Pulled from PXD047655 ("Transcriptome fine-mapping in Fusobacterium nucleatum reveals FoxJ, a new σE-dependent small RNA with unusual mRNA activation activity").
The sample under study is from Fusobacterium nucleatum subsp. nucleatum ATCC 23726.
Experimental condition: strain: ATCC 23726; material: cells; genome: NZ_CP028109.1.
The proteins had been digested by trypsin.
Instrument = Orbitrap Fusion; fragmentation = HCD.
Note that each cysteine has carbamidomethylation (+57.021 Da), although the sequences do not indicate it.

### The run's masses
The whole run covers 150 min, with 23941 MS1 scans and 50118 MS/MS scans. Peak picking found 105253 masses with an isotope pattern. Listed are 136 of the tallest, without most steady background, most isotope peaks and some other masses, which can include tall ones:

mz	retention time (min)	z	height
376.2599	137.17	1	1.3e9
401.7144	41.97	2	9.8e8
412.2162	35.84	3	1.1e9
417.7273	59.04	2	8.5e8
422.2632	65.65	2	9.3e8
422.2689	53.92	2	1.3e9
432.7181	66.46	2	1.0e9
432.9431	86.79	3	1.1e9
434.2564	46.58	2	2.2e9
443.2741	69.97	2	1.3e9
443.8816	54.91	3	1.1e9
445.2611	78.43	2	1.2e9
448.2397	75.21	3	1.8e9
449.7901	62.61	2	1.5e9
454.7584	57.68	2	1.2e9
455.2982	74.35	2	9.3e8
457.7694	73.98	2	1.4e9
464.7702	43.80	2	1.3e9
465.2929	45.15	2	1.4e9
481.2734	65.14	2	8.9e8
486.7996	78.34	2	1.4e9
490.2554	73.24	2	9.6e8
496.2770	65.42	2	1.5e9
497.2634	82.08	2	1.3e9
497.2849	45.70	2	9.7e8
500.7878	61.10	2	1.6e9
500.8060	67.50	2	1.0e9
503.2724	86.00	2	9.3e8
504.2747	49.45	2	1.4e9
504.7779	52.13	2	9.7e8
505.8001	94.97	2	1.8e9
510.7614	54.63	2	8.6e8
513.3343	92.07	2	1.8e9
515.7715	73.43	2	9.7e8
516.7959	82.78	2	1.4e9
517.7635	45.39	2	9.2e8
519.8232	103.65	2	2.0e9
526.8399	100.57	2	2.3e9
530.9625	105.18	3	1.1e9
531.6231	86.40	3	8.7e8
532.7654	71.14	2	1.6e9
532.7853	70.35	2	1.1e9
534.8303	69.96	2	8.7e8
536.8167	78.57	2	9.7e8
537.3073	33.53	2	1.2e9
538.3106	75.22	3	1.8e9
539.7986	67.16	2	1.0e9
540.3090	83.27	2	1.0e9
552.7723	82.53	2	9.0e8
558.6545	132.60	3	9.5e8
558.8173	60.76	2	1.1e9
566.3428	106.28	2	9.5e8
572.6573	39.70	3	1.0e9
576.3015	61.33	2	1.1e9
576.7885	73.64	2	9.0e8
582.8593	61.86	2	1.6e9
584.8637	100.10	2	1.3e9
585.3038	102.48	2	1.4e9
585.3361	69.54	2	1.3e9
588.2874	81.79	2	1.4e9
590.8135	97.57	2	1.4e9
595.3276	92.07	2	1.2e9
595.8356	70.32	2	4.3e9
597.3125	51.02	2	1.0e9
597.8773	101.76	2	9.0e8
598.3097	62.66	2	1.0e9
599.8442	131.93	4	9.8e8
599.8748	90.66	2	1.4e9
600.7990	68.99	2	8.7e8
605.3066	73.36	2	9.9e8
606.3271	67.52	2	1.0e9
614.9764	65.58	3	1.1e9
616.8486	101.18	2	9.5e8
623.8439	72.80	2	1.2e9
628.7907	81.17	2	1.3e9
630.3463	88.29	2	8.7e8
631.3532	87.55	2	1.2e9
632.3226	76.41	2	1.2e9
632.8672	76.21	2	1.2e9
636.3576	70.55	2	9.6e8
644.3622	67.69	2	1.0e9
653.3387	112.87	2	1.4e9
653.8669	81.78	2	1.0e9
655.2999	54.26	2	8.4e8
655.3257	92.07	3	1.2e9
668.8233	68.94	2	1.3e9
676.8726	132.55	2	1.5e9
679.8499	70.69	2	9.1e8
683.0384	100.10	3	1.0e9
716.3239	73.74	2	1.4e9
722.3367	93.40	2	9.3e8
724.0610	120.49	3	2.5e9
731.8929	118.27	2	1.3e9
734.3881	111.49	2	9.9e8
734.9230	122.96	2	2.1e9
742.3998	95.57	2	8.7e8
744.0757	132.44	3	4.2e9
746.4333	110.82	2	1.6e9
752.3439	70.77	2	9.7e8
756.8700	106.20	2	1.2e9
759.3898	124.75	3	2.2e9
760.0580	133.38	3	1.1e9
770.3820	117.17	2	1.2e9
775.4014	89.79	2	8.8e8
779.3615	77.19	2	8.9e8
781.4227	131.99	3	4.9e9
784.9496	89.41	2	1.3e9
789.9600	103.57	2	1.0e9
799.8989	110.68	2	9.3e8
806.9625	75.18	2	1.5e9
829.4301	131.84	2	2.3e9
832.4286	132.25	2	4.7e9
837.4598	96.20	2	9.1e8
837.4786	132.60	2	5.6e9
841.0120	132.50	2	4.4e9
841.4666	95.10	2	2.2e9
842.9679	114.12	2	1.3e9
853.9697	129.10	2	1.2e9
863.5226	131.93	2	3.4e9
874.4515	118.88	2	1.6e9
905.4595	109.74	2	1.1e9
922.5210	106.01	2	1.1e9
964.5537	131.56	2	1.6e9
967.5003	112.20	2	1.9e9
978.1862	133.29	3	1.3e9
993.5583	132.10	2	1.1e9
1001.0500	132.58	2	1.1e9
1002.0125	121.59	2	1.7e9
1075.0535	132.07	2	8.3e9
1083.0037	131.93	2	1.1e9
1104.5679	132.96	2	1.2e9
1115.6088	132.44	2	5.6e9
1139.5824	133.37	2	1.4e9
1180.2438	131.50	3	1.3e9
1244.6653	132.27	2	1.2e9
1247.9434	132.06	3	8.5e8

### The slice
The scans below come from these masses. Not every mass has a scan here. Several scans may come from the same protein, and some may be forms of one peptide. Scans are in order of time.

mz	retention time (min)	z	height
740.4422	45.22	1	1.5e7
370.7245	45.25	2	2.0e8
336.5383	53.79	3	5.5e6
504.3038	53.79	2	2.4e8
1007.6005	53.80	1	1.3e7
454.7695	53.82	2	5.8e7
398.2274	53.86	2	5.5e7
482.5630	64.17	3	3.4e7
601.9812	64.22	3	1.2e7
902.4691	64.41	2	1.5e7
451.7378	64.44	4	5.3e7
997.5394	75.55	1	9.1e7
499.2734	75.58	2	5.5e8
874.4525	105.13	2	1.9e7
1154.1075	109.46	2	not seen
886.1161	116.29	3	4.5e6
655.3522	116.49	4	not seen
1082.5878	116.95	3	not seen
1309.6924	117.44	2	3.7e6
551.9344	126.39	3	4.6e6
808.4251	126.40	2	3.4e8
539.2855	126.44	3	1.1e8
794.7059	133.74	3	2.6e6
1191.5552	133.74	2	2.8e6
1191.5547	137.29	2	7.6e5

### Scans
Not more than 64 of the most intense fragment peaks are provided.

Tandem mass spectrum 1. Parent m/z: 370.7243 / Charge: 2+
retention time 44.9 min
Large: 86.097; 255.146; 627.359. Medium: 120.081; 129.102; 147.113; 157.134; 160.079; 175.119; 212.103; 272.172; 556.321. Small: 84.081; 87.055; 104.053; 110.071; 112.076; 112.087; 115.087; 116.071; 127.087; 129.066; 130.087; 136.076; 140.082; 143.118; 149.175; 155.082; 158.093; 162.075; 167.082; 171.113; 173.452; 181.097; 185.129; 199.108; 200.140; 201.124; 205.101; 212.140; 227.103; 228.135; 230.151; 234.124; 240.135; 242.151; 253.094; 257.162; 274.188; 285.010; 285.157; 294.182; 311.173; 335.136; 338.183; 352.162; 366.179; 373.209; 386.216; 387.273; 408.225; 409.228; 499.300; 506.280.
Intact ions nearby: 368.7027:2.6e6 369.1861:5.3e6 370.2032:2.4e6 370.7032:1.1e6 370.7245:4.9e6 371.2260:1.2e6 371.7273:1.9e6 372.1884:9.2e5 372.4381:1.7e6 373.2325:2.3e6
Interpretation: IAGINPR [near certain, 99%]
Peaks accounted for: 86.097 -> Imm-L/I, 87.055 -> Imm-N, 112.087 -> Imm-R-NH3, 129.066 -> AG internal, 143.118 -> GI-CO internal, 157.134 -> a2, 158.093 -> y1-NH3, 171.113 -> GI internal, 175.119 -> y1, 185.129 -> b2, 200.140 -> IN-CO internal, 212.103 -> NP internal, 228.135 -> IN internal, 242.151 -> b3, 255.146 -> y2-NH3, 272.172 -> y2, 285.157 -> GIN internal, 386.216 -> y3, 499.300 -> y4, 556.321 -> y5, 627.359 -> y6

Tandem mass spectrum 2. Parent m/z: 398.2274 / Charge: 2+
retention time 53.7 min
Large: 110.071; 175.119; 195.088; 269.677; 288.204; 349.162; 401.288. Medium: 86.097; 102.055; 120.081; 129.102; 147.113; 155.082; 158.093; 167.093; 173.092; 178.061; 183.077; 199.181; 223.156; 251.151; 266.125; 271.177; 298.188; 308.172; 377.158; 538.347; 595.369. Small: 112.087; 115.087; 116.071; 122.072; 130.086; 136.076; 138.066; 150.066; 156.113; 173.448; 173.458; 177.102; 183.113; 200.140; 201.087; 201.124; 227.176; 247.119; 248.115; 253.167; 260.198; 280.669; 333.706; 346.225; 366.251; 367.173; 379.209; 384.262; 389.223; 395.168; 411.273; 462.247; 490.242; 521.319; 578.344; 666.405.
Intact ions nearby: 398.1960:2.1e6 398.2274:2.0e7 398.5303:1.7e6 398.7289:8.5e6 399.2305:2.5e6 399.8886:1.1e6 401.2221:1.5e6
Interpretation: EAGHILR [near certain, 99%]
Peaks accounted for: 86.097 -> Imm-L/I, 102.055 -> a1, 110.071 -> Imm-H, 112.087 -> Imm-R-NH3, 158.093 -> y1-NH3, 167.093 -> GH-CO internal, 173.092 -> a2, 175.119 -> y1, 183.077 -> b2-H2O, 195.088 -> GH internal, 199.181 -> IL-CO internal, 201.087 -> b2, 223.156 -> HI-CO internal, 227.176 -> IL internal, 251.151 -> HI internal, 266.125 -> AGH internal, 269.677 -> y4^2+, 271.177 -> y2-NH3, 288.204 -> y2, 298.188 -> y5^2+, 308.172 -> GHI internal, 333.706 -> y6^2+, 367.173 -> a4, 377.158 -> b4-H2O, 379.209 -> AGHI internal, 384.262 -> y3-NH3, 389.223 -> prec-H2O^2+, 395.168 -> b4, 401.288 -> y3, 490.242 -> b5-H2O, 521.319 -> y4-NH3, 538.347 -> y4, 578.344 -> y5-NH3, 595.369 -> y5, 666.405 -> y6

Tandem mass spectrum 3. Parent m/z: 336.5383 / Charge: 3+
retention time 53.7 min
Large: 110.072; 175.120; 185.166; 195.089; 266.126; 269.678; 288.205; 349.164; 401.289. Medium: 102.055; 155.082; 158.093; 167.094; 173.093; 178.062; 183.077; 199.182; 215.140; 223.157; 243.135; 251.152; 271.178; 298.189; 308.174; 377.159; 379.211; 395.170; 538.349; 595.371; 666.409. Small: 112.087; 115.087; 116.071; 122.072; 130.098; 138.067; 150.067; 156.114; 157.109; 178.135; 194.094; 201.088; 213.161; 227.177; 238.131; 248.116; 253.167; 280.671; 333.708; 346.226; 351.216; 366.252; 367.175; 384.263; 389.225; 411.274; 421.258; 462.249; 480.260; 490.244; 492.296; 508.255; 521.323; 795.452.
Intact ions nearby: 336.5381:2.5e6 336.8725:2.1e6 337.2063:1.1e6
Relative to scan 2, the neutral mass is about 212.15 Da heavier. The peaks in common include scan 2's y2, y3, y4, y4^2+, y5, y5^2+, y6 and y6^2+.
Interpretation: VIEAGHILR [near certain, 99%]
Peaks accounted for: 102.055 -> Imm-E, 110.072 -> Imm-H, 112.087 -> Imm-R-NH3, 157.109 -> y1-H2O, 158.093 -> y1-NH3, 167.094 -> GH-CO internal, 173.093 -> EA-CO internal, 175.120 -> y1, 183.077 -> EA-H2O internal, 185.166 -> a2, 195.089 -> GH internal, 199.182 -> IL-CO internal, 201.088 -> EA internal, 213.161 -> b2, 215.140 -> IE-CO internal, 223.157 -> HI-CO internal, 227.177 -> IL internal, 243.135 -> IE internal, 251.152 -> HI internal, 266.126 -> AGH internal, 269.678 -> y4^2+, 271.178 -> y2-NH3, 288.205 -> y2, 298.189 -> y5^2+, 308.174 -> GHI internal, 333.708 -> y6^2+, 379.211 -> AGHI internal, 384.263 -> y3-NH3, 389.225 -> y7-H2O^2+, 395.170 -> EAGH internal, 401.289 -> y3, 421.258 -> GHIL internal, 521.323 -> y4-NH3, 538.349 -> y4, 595.371 -> y5, 666.409 -> y6, 795.452 -> y7

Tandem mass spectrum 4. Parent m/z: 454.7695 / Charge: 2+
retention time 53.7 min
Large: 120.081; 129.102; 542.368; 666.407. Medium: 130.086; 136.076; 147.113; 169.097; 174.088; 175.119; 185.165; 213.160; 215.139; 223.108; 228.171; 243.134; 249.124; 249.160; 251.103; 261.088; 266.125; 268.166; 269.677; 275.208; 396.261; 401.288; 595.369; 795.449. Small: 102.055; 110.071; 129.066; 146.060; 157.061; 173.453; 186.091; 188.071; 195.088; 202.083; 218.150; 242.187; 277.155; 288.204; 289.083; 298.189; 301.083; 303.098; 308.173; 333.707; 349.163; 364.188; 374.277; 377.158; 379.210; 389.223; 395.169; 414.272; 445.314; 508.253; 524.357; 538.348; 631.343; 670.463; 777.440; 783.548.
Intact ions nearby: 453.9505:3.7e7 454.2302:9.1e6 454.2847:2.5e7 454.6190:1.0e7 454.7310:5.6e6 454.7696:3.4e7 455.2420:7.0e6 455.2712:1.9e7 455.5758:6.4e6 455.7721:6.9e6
Relative to scan 3, this peptide measures about 99.07 Da lighter. Shared peaks include that scan's y3, y4, y4^2+, y5, y5^2+, y6, y6^2+ and y7.
Interpretation: IEAGHILR [near certain, 99%]
Peaks accounted for: 102.055 -> Imm-E, 110.071 -> Imm-H, 175.119 -> y1, 215.139 -> a2, 243.134 -> b2, 266.125 -> AGH internal, 269.677 -> y4^2+, 288.204 -> y2, 298.189 -> y5^2+, 308.173 -> GHI internal, 333.707 -> y6^2+, 379.210 -> AGHI internal, 389.223 -> y7-H2O^2+, 395.169 -> EAGH internal, 401.288 -> y3, 508.253 -> b5, 538.348 -> y4, 595.369 -> y5, 666.407 -> y6, 777.440 -> y7-H2O, 795.449 -> y7

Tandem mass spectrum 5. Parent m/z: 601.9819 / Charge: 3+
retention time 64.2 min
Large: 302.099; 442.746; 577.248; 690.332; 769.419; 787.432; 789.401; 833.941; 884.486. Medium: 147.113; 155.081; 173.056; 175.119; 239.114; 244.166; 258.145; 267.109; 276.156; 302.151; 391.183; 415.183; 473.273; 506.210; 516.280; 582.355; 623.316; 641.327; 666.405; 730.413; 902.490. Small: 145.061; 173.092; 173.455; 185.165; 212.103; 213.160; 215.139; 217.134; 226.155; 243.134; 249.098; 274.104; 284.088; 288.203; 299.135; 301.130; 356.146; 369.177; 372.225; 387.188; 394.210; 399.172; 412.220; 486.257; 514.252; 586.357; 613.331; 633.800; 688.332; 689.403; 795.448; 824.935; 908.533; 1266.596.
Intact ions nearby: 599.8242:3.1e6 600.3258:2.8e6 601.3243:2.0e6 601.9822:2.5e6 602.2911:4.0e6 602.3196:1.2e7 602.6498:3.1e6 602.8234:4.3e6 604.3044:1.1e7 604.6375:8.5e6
Compared with scan 3, this peptide measures about 796.33 Da heavier. The peaks in common include that scan's y1, y2, y6 and y7.
Interpretation: HECVDRVIEAGHILR [near certain, 99%]
Peaks accounted for: 175.119 -> y1, 239.114 -> a2, 249.098 -> b2-H2O, 267.109 -> b2, 288.203 -> y2, 399.172 -> b6^2+, 582.355 -> y10^2+, 633.800 -> b11^2+, 666.405 -> y6, 689.403 -> y12^2+, 769.419 -> y13^2+, 795.448 -> y7, 824.935 -> y14-H2O^2+, 833.941 -> y14^2+, 908.533 -> y8, 1266.596 -> b11

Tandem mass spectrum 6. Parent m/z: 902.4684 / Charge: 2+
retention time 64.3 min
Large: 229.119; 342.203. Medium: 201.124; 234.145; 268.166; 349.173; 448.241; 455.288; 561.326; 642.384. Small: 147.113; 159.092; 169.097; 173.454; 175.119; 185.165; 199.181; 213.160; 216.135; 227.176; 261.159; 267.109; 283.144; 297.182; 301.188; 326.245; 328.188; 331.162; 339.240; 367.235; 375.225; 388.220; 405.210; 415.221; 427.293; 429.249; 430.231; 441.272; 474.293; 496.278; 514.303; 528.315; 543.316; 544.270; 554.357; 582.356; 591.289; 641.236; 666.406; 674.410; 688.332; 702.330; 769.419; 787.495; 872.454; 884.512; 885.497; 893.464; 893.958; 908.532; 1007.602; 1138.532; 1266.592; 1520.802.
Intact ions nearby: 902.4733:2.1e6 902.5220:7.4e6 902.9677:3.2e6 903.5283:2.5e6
The same neutral mass as scan 5, in a different charge state and at about the same time. Shared peaks include that scan's b2, b11, y1, y6, y8, y10^2+ and y13^2+.
Interpretation: HECVDRVIEAGHILR [very likely, 90%]
Peaks accounted for: 175.119 -> y1, 267.109 -> b2, 582.356 -> y10^2+, 641.236 -> b5, 666.406 -> y6, 702.330 -> b12^2+, 769.419 -> y13^2+, 893.464 -> prec-H2O^2+, 893.958 -> prec-NH3^2+, 908.532 -> y8, 1007.602 -> y9, 1138.532 -> b9, 1266.592 -> b11, 1520.802 -> y13-NH3

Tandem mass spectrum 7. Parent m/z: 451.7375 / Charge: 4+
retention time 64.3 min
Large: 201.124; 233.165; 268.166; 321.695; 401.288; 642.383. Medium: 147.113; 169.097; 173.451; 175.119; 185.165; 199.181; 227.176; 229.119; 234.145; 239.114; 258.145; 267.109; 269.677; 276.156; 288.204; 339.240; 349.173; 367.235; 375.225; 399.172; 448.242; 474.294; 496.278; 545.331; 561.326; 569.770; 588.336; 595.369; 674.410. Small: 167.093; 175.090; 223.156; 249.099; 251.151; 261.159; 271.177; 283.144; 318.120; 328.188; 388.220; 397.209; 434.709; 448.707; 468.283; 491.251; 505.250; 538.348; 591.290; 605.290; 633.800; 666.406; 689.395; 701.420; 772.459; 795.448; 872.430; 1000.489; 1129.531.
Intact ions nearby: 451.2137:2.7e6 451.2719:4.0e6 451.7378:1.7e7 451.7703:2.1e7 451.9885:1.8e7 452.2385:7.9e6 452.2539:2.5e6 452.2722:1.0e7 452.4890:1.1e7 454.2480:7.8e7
Same neutral mass as scan 6, at another charge and at about the same time. Shared peaks include that scan's b2, y1 and y6.
Interpretation: HECVDRVIEAGHILR [near certain, 99%]
Peaks accounted for: 175.119 -> y1, 239.114 -> a2, 249.099 -> b2-H2O, 267.109 -> b2, 269.677 -> y4^2+, 271.177 -> y2-NH3, 288.204 -> y2, 399.172 -> b6^2+, 401.288 -> y3, 448.707 -> b7^2+, 505.250 -> b8^2+, 538.348 -> y4, 569.770 -> b9^2+, 595.369 -> y5, 605.290 -> b10^2+, 633.800 -> b11^2+, 666.406 -> y6, 795.448 -> y7

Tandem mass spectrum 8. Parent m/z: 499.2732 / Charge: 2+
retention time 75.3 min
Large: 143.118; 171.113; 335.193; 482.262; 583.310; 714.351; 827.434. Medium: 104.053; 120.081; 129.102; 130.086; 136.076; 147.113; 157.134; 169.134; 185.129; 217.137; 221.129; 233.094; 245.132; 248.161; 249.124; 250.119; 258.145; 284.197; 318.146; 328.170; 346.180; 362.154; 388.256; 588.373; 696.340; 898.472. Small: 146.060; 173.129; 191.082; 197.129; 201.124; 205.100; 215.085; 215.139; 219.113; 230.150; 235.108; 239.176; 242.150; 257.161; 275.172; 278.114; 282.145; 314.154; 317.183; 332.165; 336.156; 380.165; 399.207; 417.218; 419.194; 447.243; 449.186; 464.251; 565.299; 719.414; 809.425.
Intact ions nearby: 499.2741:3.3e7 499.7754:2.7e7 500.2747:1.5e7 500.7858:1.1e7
Interpretation: VALMTFSTK [near certain, 99%]
Peaks accounted for: 104.053 -> Imm-M, 120.081 -> Imm-F, 129.102 -> y1-H2O, 130.086 -> y1-NH3, 143.118 -> a2, 147.113 -> y1, 157.134 -> AL-CO internal, 171.113 -> b2, 185.129 -> AL internal, 205.100 -> MT-CO internal, 215.085 -> MT-H2O internal, 217.137 -> LM-CO internal, 221.129 -> TF-CO internal, 230.150 -> y2-H2O, 233.094 -> MT internal, 235.108 -> FS internal, 245.132 -> LM internal, 248.161 -> y2, 249.124 -> TF internal, 284.197 -> b3, 317.183 -> y3-H2O, 318.146 -> TFS-H2O internal, 328.170 -> LMT-H2O internal, 335.193 -> y3, 336.156 -> TFS internal, 346.180 -> LMT internal, 362.154 -> MTF-H2O internal, 380.165 -> MTF internal, 417.218 -> ALMT internal, 464.251 -> y4-H2O, 482.262 -> y4, 565.299 -> y5-H2O, 583.310 -> y5, 696.340 -> y6-H2O, 714.351 -> y6, 809.425 -> y7-H2O, 827.434 -> y7, 898.472 -> y8

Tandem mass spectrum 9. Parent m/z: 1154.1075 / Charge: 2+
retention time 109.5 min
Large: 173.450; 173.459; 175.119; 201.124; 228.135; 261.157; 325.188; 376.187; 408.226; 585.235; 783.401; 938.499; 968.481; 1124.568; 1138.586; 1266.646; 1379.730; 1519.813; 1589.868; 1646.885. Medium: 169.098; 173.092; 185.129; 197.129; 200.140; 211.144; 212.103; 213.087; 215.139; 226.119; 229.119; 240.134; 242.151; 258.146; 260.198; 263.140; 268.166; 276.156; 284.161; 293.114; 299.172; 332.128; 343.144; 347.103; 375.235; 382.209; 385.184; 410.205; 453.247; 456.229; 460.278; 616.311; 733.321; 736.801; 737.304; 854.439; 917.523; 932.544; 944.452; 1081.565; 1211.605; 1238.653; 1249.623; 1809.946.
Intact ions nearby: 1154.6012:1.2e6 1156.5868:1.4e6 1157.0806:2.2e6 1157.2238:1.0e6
Interpretation: LAGANAYGPIIQGLNAPVN(-17.03)DLSR [likely, 70%]
Peaks accounted for: 175.119 -> y1, 185.129 -> b2, 242.151 -> b3, 268.166 -> GPI internal, 299.172 -> IQG internal, 375.235 -> y3, 382.209 -> NAPV internal, 410.205 -> b5-NH3, 783.401 -> y7, 854.439 -> y8, 968.481 -> y9, 1081.565 -> y10, 1138.586 -> y11, 1249.623 -> y12-NH3, 1266.646 -> y12, 1379.730 -> y13, 1589.868 -> y15, 1646.885 -> y16, 1809.946 -> y17

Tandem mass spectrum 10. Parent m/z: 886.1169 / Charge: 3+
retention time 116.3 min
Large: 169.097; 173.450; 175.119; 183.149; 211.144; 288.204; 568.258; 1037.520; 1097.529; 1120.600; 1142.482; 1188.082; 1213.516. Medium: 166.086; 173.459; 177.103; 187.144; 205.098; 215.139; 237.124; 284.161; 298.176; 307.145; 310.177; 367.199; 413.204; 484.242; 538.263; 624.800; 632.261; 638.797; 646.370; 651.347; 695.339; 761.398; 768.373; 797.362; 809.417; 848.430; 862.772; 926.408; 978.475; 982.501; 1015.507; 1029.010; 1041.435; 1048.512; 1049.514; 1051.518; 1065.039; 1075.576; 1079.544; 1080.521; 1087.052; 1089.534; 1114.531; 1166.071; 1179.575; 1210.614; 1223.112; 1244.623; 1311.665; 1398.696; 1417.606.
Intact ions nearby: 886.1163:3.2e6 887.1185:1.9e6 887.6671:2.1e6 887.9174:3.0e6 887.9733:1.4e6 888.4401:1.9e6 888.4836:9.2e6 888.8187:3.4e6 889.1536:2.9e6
Interpretation: unassigned

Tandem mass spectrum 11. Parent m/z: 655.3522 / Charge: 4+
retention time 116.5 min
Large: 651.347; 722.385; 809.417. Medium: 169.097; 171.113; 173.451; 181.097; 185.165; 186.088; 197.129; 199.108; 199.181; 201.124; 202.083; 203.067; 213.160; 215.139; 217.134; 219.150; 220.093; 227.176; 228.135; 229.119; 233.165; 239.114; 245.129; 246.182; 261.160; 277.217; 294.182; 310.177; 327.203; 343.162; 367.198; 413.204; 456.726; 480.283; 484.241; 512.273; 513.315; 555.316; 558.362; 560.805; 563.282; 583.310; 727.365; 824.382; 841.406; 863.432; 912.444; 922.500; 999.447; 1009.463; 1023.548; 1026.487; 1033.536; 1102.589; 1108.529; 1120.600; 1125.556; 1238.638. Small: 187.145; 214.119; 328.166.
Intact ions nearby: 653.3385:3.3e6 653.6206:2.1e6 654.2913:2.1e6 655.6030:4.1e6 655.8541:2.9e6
Interpretation: APLSDVSGNANVLIFPTLSAGNIGYK [near certain, 99%]
Peaks accounted for: 169.097 -> b2, 171.113 -> IG internal, 181.097 -> PT-H2O internal, 185.165 -> VL-CO internal, 186.088 -> NA internal, 187.145 -> TL-CO internal, 197.129 -> TL-H2O internal, 199.108 -> PT internal, 199.181 -> LI-CO internal, 201.124 -> LS internal, 203.067 -> SD internal, 213.160 -> VL internal, 214.119 -> NV internal, 215.139 -> TL internal, 217.134 -> FP-CO internal, 227.176 -> LI internal, 228.135 -> NI internal, 233.165 -> IF-CO internal, 245.129 -> FP internal, 261.160 -> IF internal, 310.177 -> y2, 327.203 -> NVL internal, 367.198 -> y3, 413.204 -> PLSD internal, 480.283 -> y4, 484.241 -> b5, 512.273 -> y10^2+, 555.316 -> a6, 560.805 -> y11^2+, 583.310 -> b6, 651.347 -> y6, 722.385 -> y7, 727.365 -> b8, 809.417 -> y8, 824.382 -> b9-NH3, 841.406 -> b9, 912.444 -> b10, 922.500 -> y9, 1009.463 -> b11-NH3, 1023.548 -> y10, 1026.487 -> b11, 1102.589 -> y11-H2O, 1108.529 -> b12-NH3, 1120.600 -> y11, 1125.556 -> b12, 1238.638 -> b13

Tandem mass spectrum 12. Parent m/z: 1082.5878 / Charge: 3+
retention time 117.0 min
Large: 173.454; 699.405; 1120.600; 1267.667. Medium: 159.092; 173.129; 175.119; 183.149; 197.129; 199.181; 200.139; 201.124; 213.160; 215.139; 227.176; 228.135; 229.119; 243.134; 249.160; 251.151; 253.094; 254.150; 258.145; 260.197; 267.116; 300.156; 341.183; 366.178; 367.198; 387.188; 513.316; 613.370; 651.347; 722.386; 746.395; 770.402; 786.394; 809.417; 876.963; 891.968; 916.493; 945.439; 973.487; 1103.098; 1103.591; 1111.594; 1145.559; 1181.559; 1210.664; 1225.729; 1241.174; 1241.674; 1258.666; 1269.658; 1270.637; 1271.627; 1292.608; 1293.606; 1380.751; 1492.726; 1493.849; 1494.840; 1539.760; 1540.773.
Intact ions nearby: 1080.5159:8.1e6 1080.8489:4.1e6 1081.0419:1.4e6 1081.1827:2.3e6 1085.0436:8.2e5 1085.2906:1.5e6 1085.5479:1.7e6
Relative to scan 11, the neutral mass is about 627.36 Da heavier. Shared peaks include scan 11's y3, y6, y7, y8 and y11. Shifted by that mass: scan 11's b5 to 1111.594 (b11 here), b6 to 1210.664 (b12 here).
Interpretation: SIGEIKAPLSDVSGNANVLIFPTLSAGNIGYK [very likely, 90%]
Peaks accounted for: 173.129 -> a2, 201.124 -> b2, 258.145 -> b3, 300.156 -> IGE internal, 367.198 -> y3, 387.188 -> b4, 651.347 -> y6, 699.405 -> b7, 722.386 -> y7, 770.402 -> b16^2+, 809.417 -> y8, 876.963 -> b18^2+, 1103.098 -> b22-H2O^2+, 1103.591 -> b22-H2O^2+ 13C, 1111.594 -> b11, 1120.600 -> y11, 1210.664 -> b12, 1267.667 -> y12, 1380.751 -> y13, 1493.849 -> y14, 1494.840 -> y14 13C

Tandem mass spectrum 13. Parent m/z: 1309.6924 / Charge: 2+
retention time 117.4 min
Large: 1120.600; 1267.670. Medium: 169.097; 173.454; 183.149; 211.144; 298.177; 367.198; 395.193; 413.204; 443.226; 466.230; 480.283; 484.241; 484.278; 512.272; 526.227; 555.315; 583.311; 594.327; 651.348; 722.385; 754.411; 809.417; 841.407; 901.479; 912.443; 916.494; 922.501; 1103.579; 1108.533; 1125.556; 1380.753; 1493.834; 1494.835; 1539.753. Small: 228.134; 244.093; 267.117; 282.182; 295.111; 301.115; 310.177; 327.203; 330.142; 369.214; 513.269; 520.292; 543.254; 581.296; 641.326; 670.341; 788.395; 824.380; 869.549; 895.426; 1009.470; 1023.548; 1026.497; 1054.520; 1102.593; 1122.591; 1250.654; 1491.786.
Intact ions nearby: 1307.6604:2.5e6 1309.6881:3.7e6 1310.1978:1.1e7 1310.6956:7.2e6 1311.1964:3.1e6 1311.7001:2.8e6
Same neutral mass as scan 11, in a different charge state. Recurring here: scan 11's y3, y4, y6, y7, y8, y9, y10 and y11.
Interpretation: APLSDVSGNANVLIFPTLSAGNIGYK [near certain, 99%]
Peaks accounted for: 169.097 -> b2, 183.149 -> PL-CO internal, 211.144 -> PL internal, 228.134 -> NI internal, 282.182 -> b3, 298.177 -> PLS internal, 310.177 -> y2, 327.203 -> NVL internal, 330.142 -> SGNA internal, 367.198 -> y3, 369.214 -> b4, 413.204 -> PLSD internal, 466.230 -> b5-H2O, 480.283 -> y4, 484.241 -> b5, 512.272 -> PLSDV internal, 555.315 -> a6, 583.311 -> b6, 594.327 -> y5, 651.348 -> y6, 670.341 -> b7, 722.385 -> y7, 809.417 -> y8, 824.380 -> b9-NH3, 841.407 -> b9, 895.426 -> b10-NH3, 912.443 -> b10, 922.501 -> y9, 1023.548 -> y10, 1102.593 -> y11-H2O, 1103.579 -> y11-NH3, 1108.533 -> b12-NH3, 1120.600 -> y11, 1125.556 -> b12, 1250.654 -> y12-NH3, 1267.670 -> y12, 1380.753 -> y13, 1493.834 -> y14, 1494.835 -> y14 13C

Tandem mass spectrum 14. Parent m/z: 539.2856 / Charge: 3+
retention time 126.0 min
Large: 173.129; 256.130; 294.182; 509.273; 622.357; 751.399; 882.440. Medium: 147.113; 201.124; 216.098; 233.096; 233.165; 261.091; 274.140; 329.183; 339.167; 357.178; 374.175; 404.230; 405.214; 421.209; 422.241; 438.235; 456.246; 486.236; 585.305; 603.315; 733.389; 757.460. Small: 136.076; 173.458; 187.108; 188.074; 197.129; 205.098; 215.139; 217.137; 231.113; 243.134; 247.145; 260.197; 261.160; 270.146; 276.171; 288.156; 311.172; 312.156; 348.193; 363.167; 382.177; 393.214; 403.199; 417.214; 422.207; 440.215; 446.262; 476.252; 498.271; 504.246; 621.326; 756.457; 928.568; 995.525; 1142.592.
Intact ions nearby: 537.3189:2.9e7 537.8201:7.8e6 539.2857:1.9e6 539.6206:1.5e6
Interpretation: TVSSVFIMELSQFK [near certain, 99%]
Peaks accounted for: 147.113 -> y1, 173.129 -> a2, 187.108 -> VS internal, 201.124 -> b2, 215.139 -> EL-CO internal, 216.098 -> SQ internal, 233.096 -> ME-CO internal, 233.165 -> FI-CO internal, 243.134 -> EL internal, 247.145 -> VF internal, 256.130 -> VSS-H2O internal, 261.091 -> ME internal, 261.160 -> FI internal, 270.146 -> b3-H2O, 274.140 -> VSS internal, 276.171 -> y2-H2O, 288.156 -> b3, 294.182 -> y2, 311.172 -> LSQ-H2O internal, 329.183 -> LSQ internal, 357.178 -> b4-H2O, 363.167 -> SQF internal, 374.175 -> IME internal, 404.230 -> y3-H2O, 405.214 -> y3-NH3, 421.209 -> SSVF internal, 422.241 -> y3, 456.246 -> b5-H2O, 476.252 -> LSQF internal, 498.271 -> y8^2+, 509.273 -> y4, 603.315 -> b6-H2O, 621.326 -> b6, 622.357 -> y5, 733.389 -> y6-H2O, 751.399 -> y6, 882.440 -> y7, 995.525 -> y8, 1142.592 -> y9

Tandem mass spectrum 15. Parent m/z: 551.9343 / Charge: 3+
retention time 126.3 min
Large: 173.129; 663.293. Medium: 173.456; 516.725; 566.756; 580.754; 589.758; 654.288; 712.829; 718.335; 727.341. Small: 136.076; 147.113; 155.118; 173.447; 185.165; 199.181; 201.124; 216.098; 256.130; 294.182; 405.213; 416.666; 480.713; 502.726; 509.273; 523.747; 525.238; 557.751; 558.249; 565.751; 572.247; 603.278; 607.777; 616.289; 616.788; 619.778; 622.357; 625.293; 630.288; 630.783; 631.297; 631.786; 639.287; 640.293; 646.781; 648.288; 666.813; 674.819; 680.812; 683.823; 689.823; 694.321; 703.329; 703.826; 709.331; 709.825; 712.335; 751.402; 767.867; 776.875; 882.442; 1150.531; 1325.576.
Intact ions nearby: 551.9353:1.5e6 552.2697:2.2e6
Interpretation: none found

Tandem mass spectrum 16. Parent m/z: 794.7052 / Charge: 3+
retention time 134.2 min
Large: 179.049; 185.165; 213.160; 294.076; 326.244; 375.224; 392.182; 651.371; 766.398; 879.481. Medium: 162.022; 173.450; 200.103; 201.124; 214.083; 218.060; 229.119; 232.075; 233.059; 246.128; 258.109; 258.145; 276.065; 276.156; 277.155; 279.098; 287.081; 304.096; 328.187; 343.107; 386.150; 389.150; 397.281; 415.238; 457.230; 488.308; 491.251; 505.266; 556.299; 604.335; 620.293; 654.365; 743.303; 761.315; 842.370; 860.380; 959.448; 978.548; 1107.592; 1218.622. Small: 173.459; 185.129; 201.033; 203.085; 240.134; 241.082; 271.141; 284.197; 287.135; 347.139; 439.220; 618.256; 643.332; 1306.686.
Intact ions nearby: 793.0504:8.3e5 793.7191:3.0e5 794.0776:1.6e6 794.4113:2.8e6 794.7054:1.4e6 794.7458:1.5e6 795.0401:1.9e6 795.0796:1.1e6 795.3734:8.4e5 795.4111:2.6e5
Interpretation: GCSVEDIVVLTAITSAQACIDC [very likely, 90%]
Peaks accounted for: 179.049 -> y1, 218.060 -> b2, 271.141 -> AQA internal, 276.065 -> y2-H2O, 287.081 -> b3-H2O, 287.135 -> SAQ internal, 294.076 -> y2, 328.187 -> DIV internal, 347.139 -> CSV internal, 386.150 -> b4-H2O, 389.150 -> y3-H2O, 457.230 -> VEDI internal, 743.303 -> b7-H2O, 761.315 -> b7, 842.370 -> b8-H2O, 860.380 -> b8, 959.448 -> b9

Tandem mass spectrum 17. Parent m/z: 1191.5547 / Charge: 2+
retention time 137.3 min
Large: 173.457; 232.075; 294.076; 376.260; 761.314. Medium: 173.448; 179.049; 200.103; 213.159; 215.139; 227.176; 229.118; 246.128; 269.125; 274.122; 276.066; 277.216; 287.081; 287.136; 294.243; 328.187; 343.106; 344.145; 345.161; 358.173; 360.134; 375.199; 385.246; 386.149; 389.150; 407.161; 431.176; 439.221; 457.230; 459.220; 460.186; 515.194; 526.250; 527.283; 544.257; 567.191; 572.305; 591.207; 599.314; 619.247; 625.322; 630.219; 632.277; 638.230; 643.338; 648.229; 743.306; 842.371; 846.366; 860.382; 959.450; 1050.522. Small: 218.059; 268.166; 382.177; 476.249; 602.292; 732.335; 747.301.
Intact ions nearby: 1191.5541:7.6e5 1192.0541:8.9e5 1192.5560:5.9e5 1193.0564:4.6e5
Same neutral mass as scan 16, in a different charge state, but 3 min later. The peaks in common include scan 16's b2, b7, b8, b9, y1 and y2.
Interpretation: GCSVEDIVVLTAITSAQACIDC [very likely, 90%]
Peaks accounted for: 179.049 -> y1, 218.059 -> b2, 269.125 -> SAQ-H2O internal, 276.066 -> y2-H2O, 287.081 -> b3-H2O, 287.136 -> SAQ internal, 294.076 -> y2, 328.187 -> DIV internal, 344.145 -> VED internal, 345.161 -> ACI internal, 358.173 -> SAQA internal, 360.134 -> QAC internal, 385.246 -> VLTA internal, 386.149 -> b4-H2O, 389.150 -> y3-H2O, 407.161 -> y3, 431.176 -> SVED internal, 457.230 -> VEDI internal, 460.186 -> ACID internal, 515.194 -> b5-H2O, 567.191 -> y4, 630.219 -> b6-H2O, 638.230 -> y5, 648.229 -> b6, 743.306 -> b7-H2O, 761.314 -> b7, 842.371 -> b8-H2O, 860.382 -> b8, 959.450 -> b9

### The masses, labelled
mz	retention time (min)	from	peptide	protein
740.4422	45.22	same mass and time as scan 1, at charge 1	IAGINPR	pta
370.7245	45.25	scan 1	IAGINPR	pta
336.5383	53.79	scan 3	VIEAGHILR	pta
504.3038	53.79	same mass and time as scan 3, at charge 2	VIEAGHILR	pta
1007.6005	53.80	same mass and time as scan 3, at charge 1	VIEAGHILR	pta
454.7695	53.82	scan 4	IEAGHILR	pta
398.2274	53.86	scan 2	EAGHILR	pta
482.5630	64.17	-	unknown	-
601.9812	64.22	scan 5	HECVDRVIEAGHILR	pta
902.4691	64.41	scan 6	HECVDRVIEAGHILR	pta
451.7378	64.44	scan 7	HECVDRVIEAGHILR	pta
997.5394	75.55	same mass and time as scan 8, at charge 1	VALMTFSTK	pta
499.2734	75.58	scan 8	VALMTFSTK	pta
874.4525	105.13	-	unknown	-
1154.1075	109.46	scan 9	LAGANAYGPIIQGLNAPVN(-17.03)DLSR (uncertain)	pta, if the peptide is right
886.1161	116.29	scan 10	unknown	-
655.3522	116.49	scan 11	APLSDVSGNANVLIFPTLSAGNIGYK	pta
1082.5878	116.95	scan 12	SIGEIKAPLSDVSGNANVLIFPTLSAGNIGYK	pta
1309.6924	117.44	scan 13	APLSDVSGNANVLIFPTLSAGNIGYK	pta
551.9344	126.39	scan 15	unknown	-
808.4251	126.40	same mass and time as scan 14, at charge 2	TVSSVFIMELSQFK	pta
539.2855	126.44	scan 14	TVSSVFIMELSQFK	pta
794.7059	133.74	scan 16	GCSVEDIVVLTAITSAQACIDC	pta
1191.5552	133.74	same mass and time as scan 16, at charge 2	GCSVEDIVVLTAITSAQACIDC	pta
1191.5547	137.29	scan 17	GCSVEDIVVLTAITSAQACIDC	pta

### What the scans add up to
- Scans 1, 2, 3, 4, 5, 6, 7, 8, 11, 12, 13, 14, 16 and 17: 10 peptides of Phosphate acetyltransferase (pta, D5RD20). These scans cover residues 149-162, 199-214, 219-233, 254-285 and 313-334 of its 334 residues. Scan 9 may belong here too.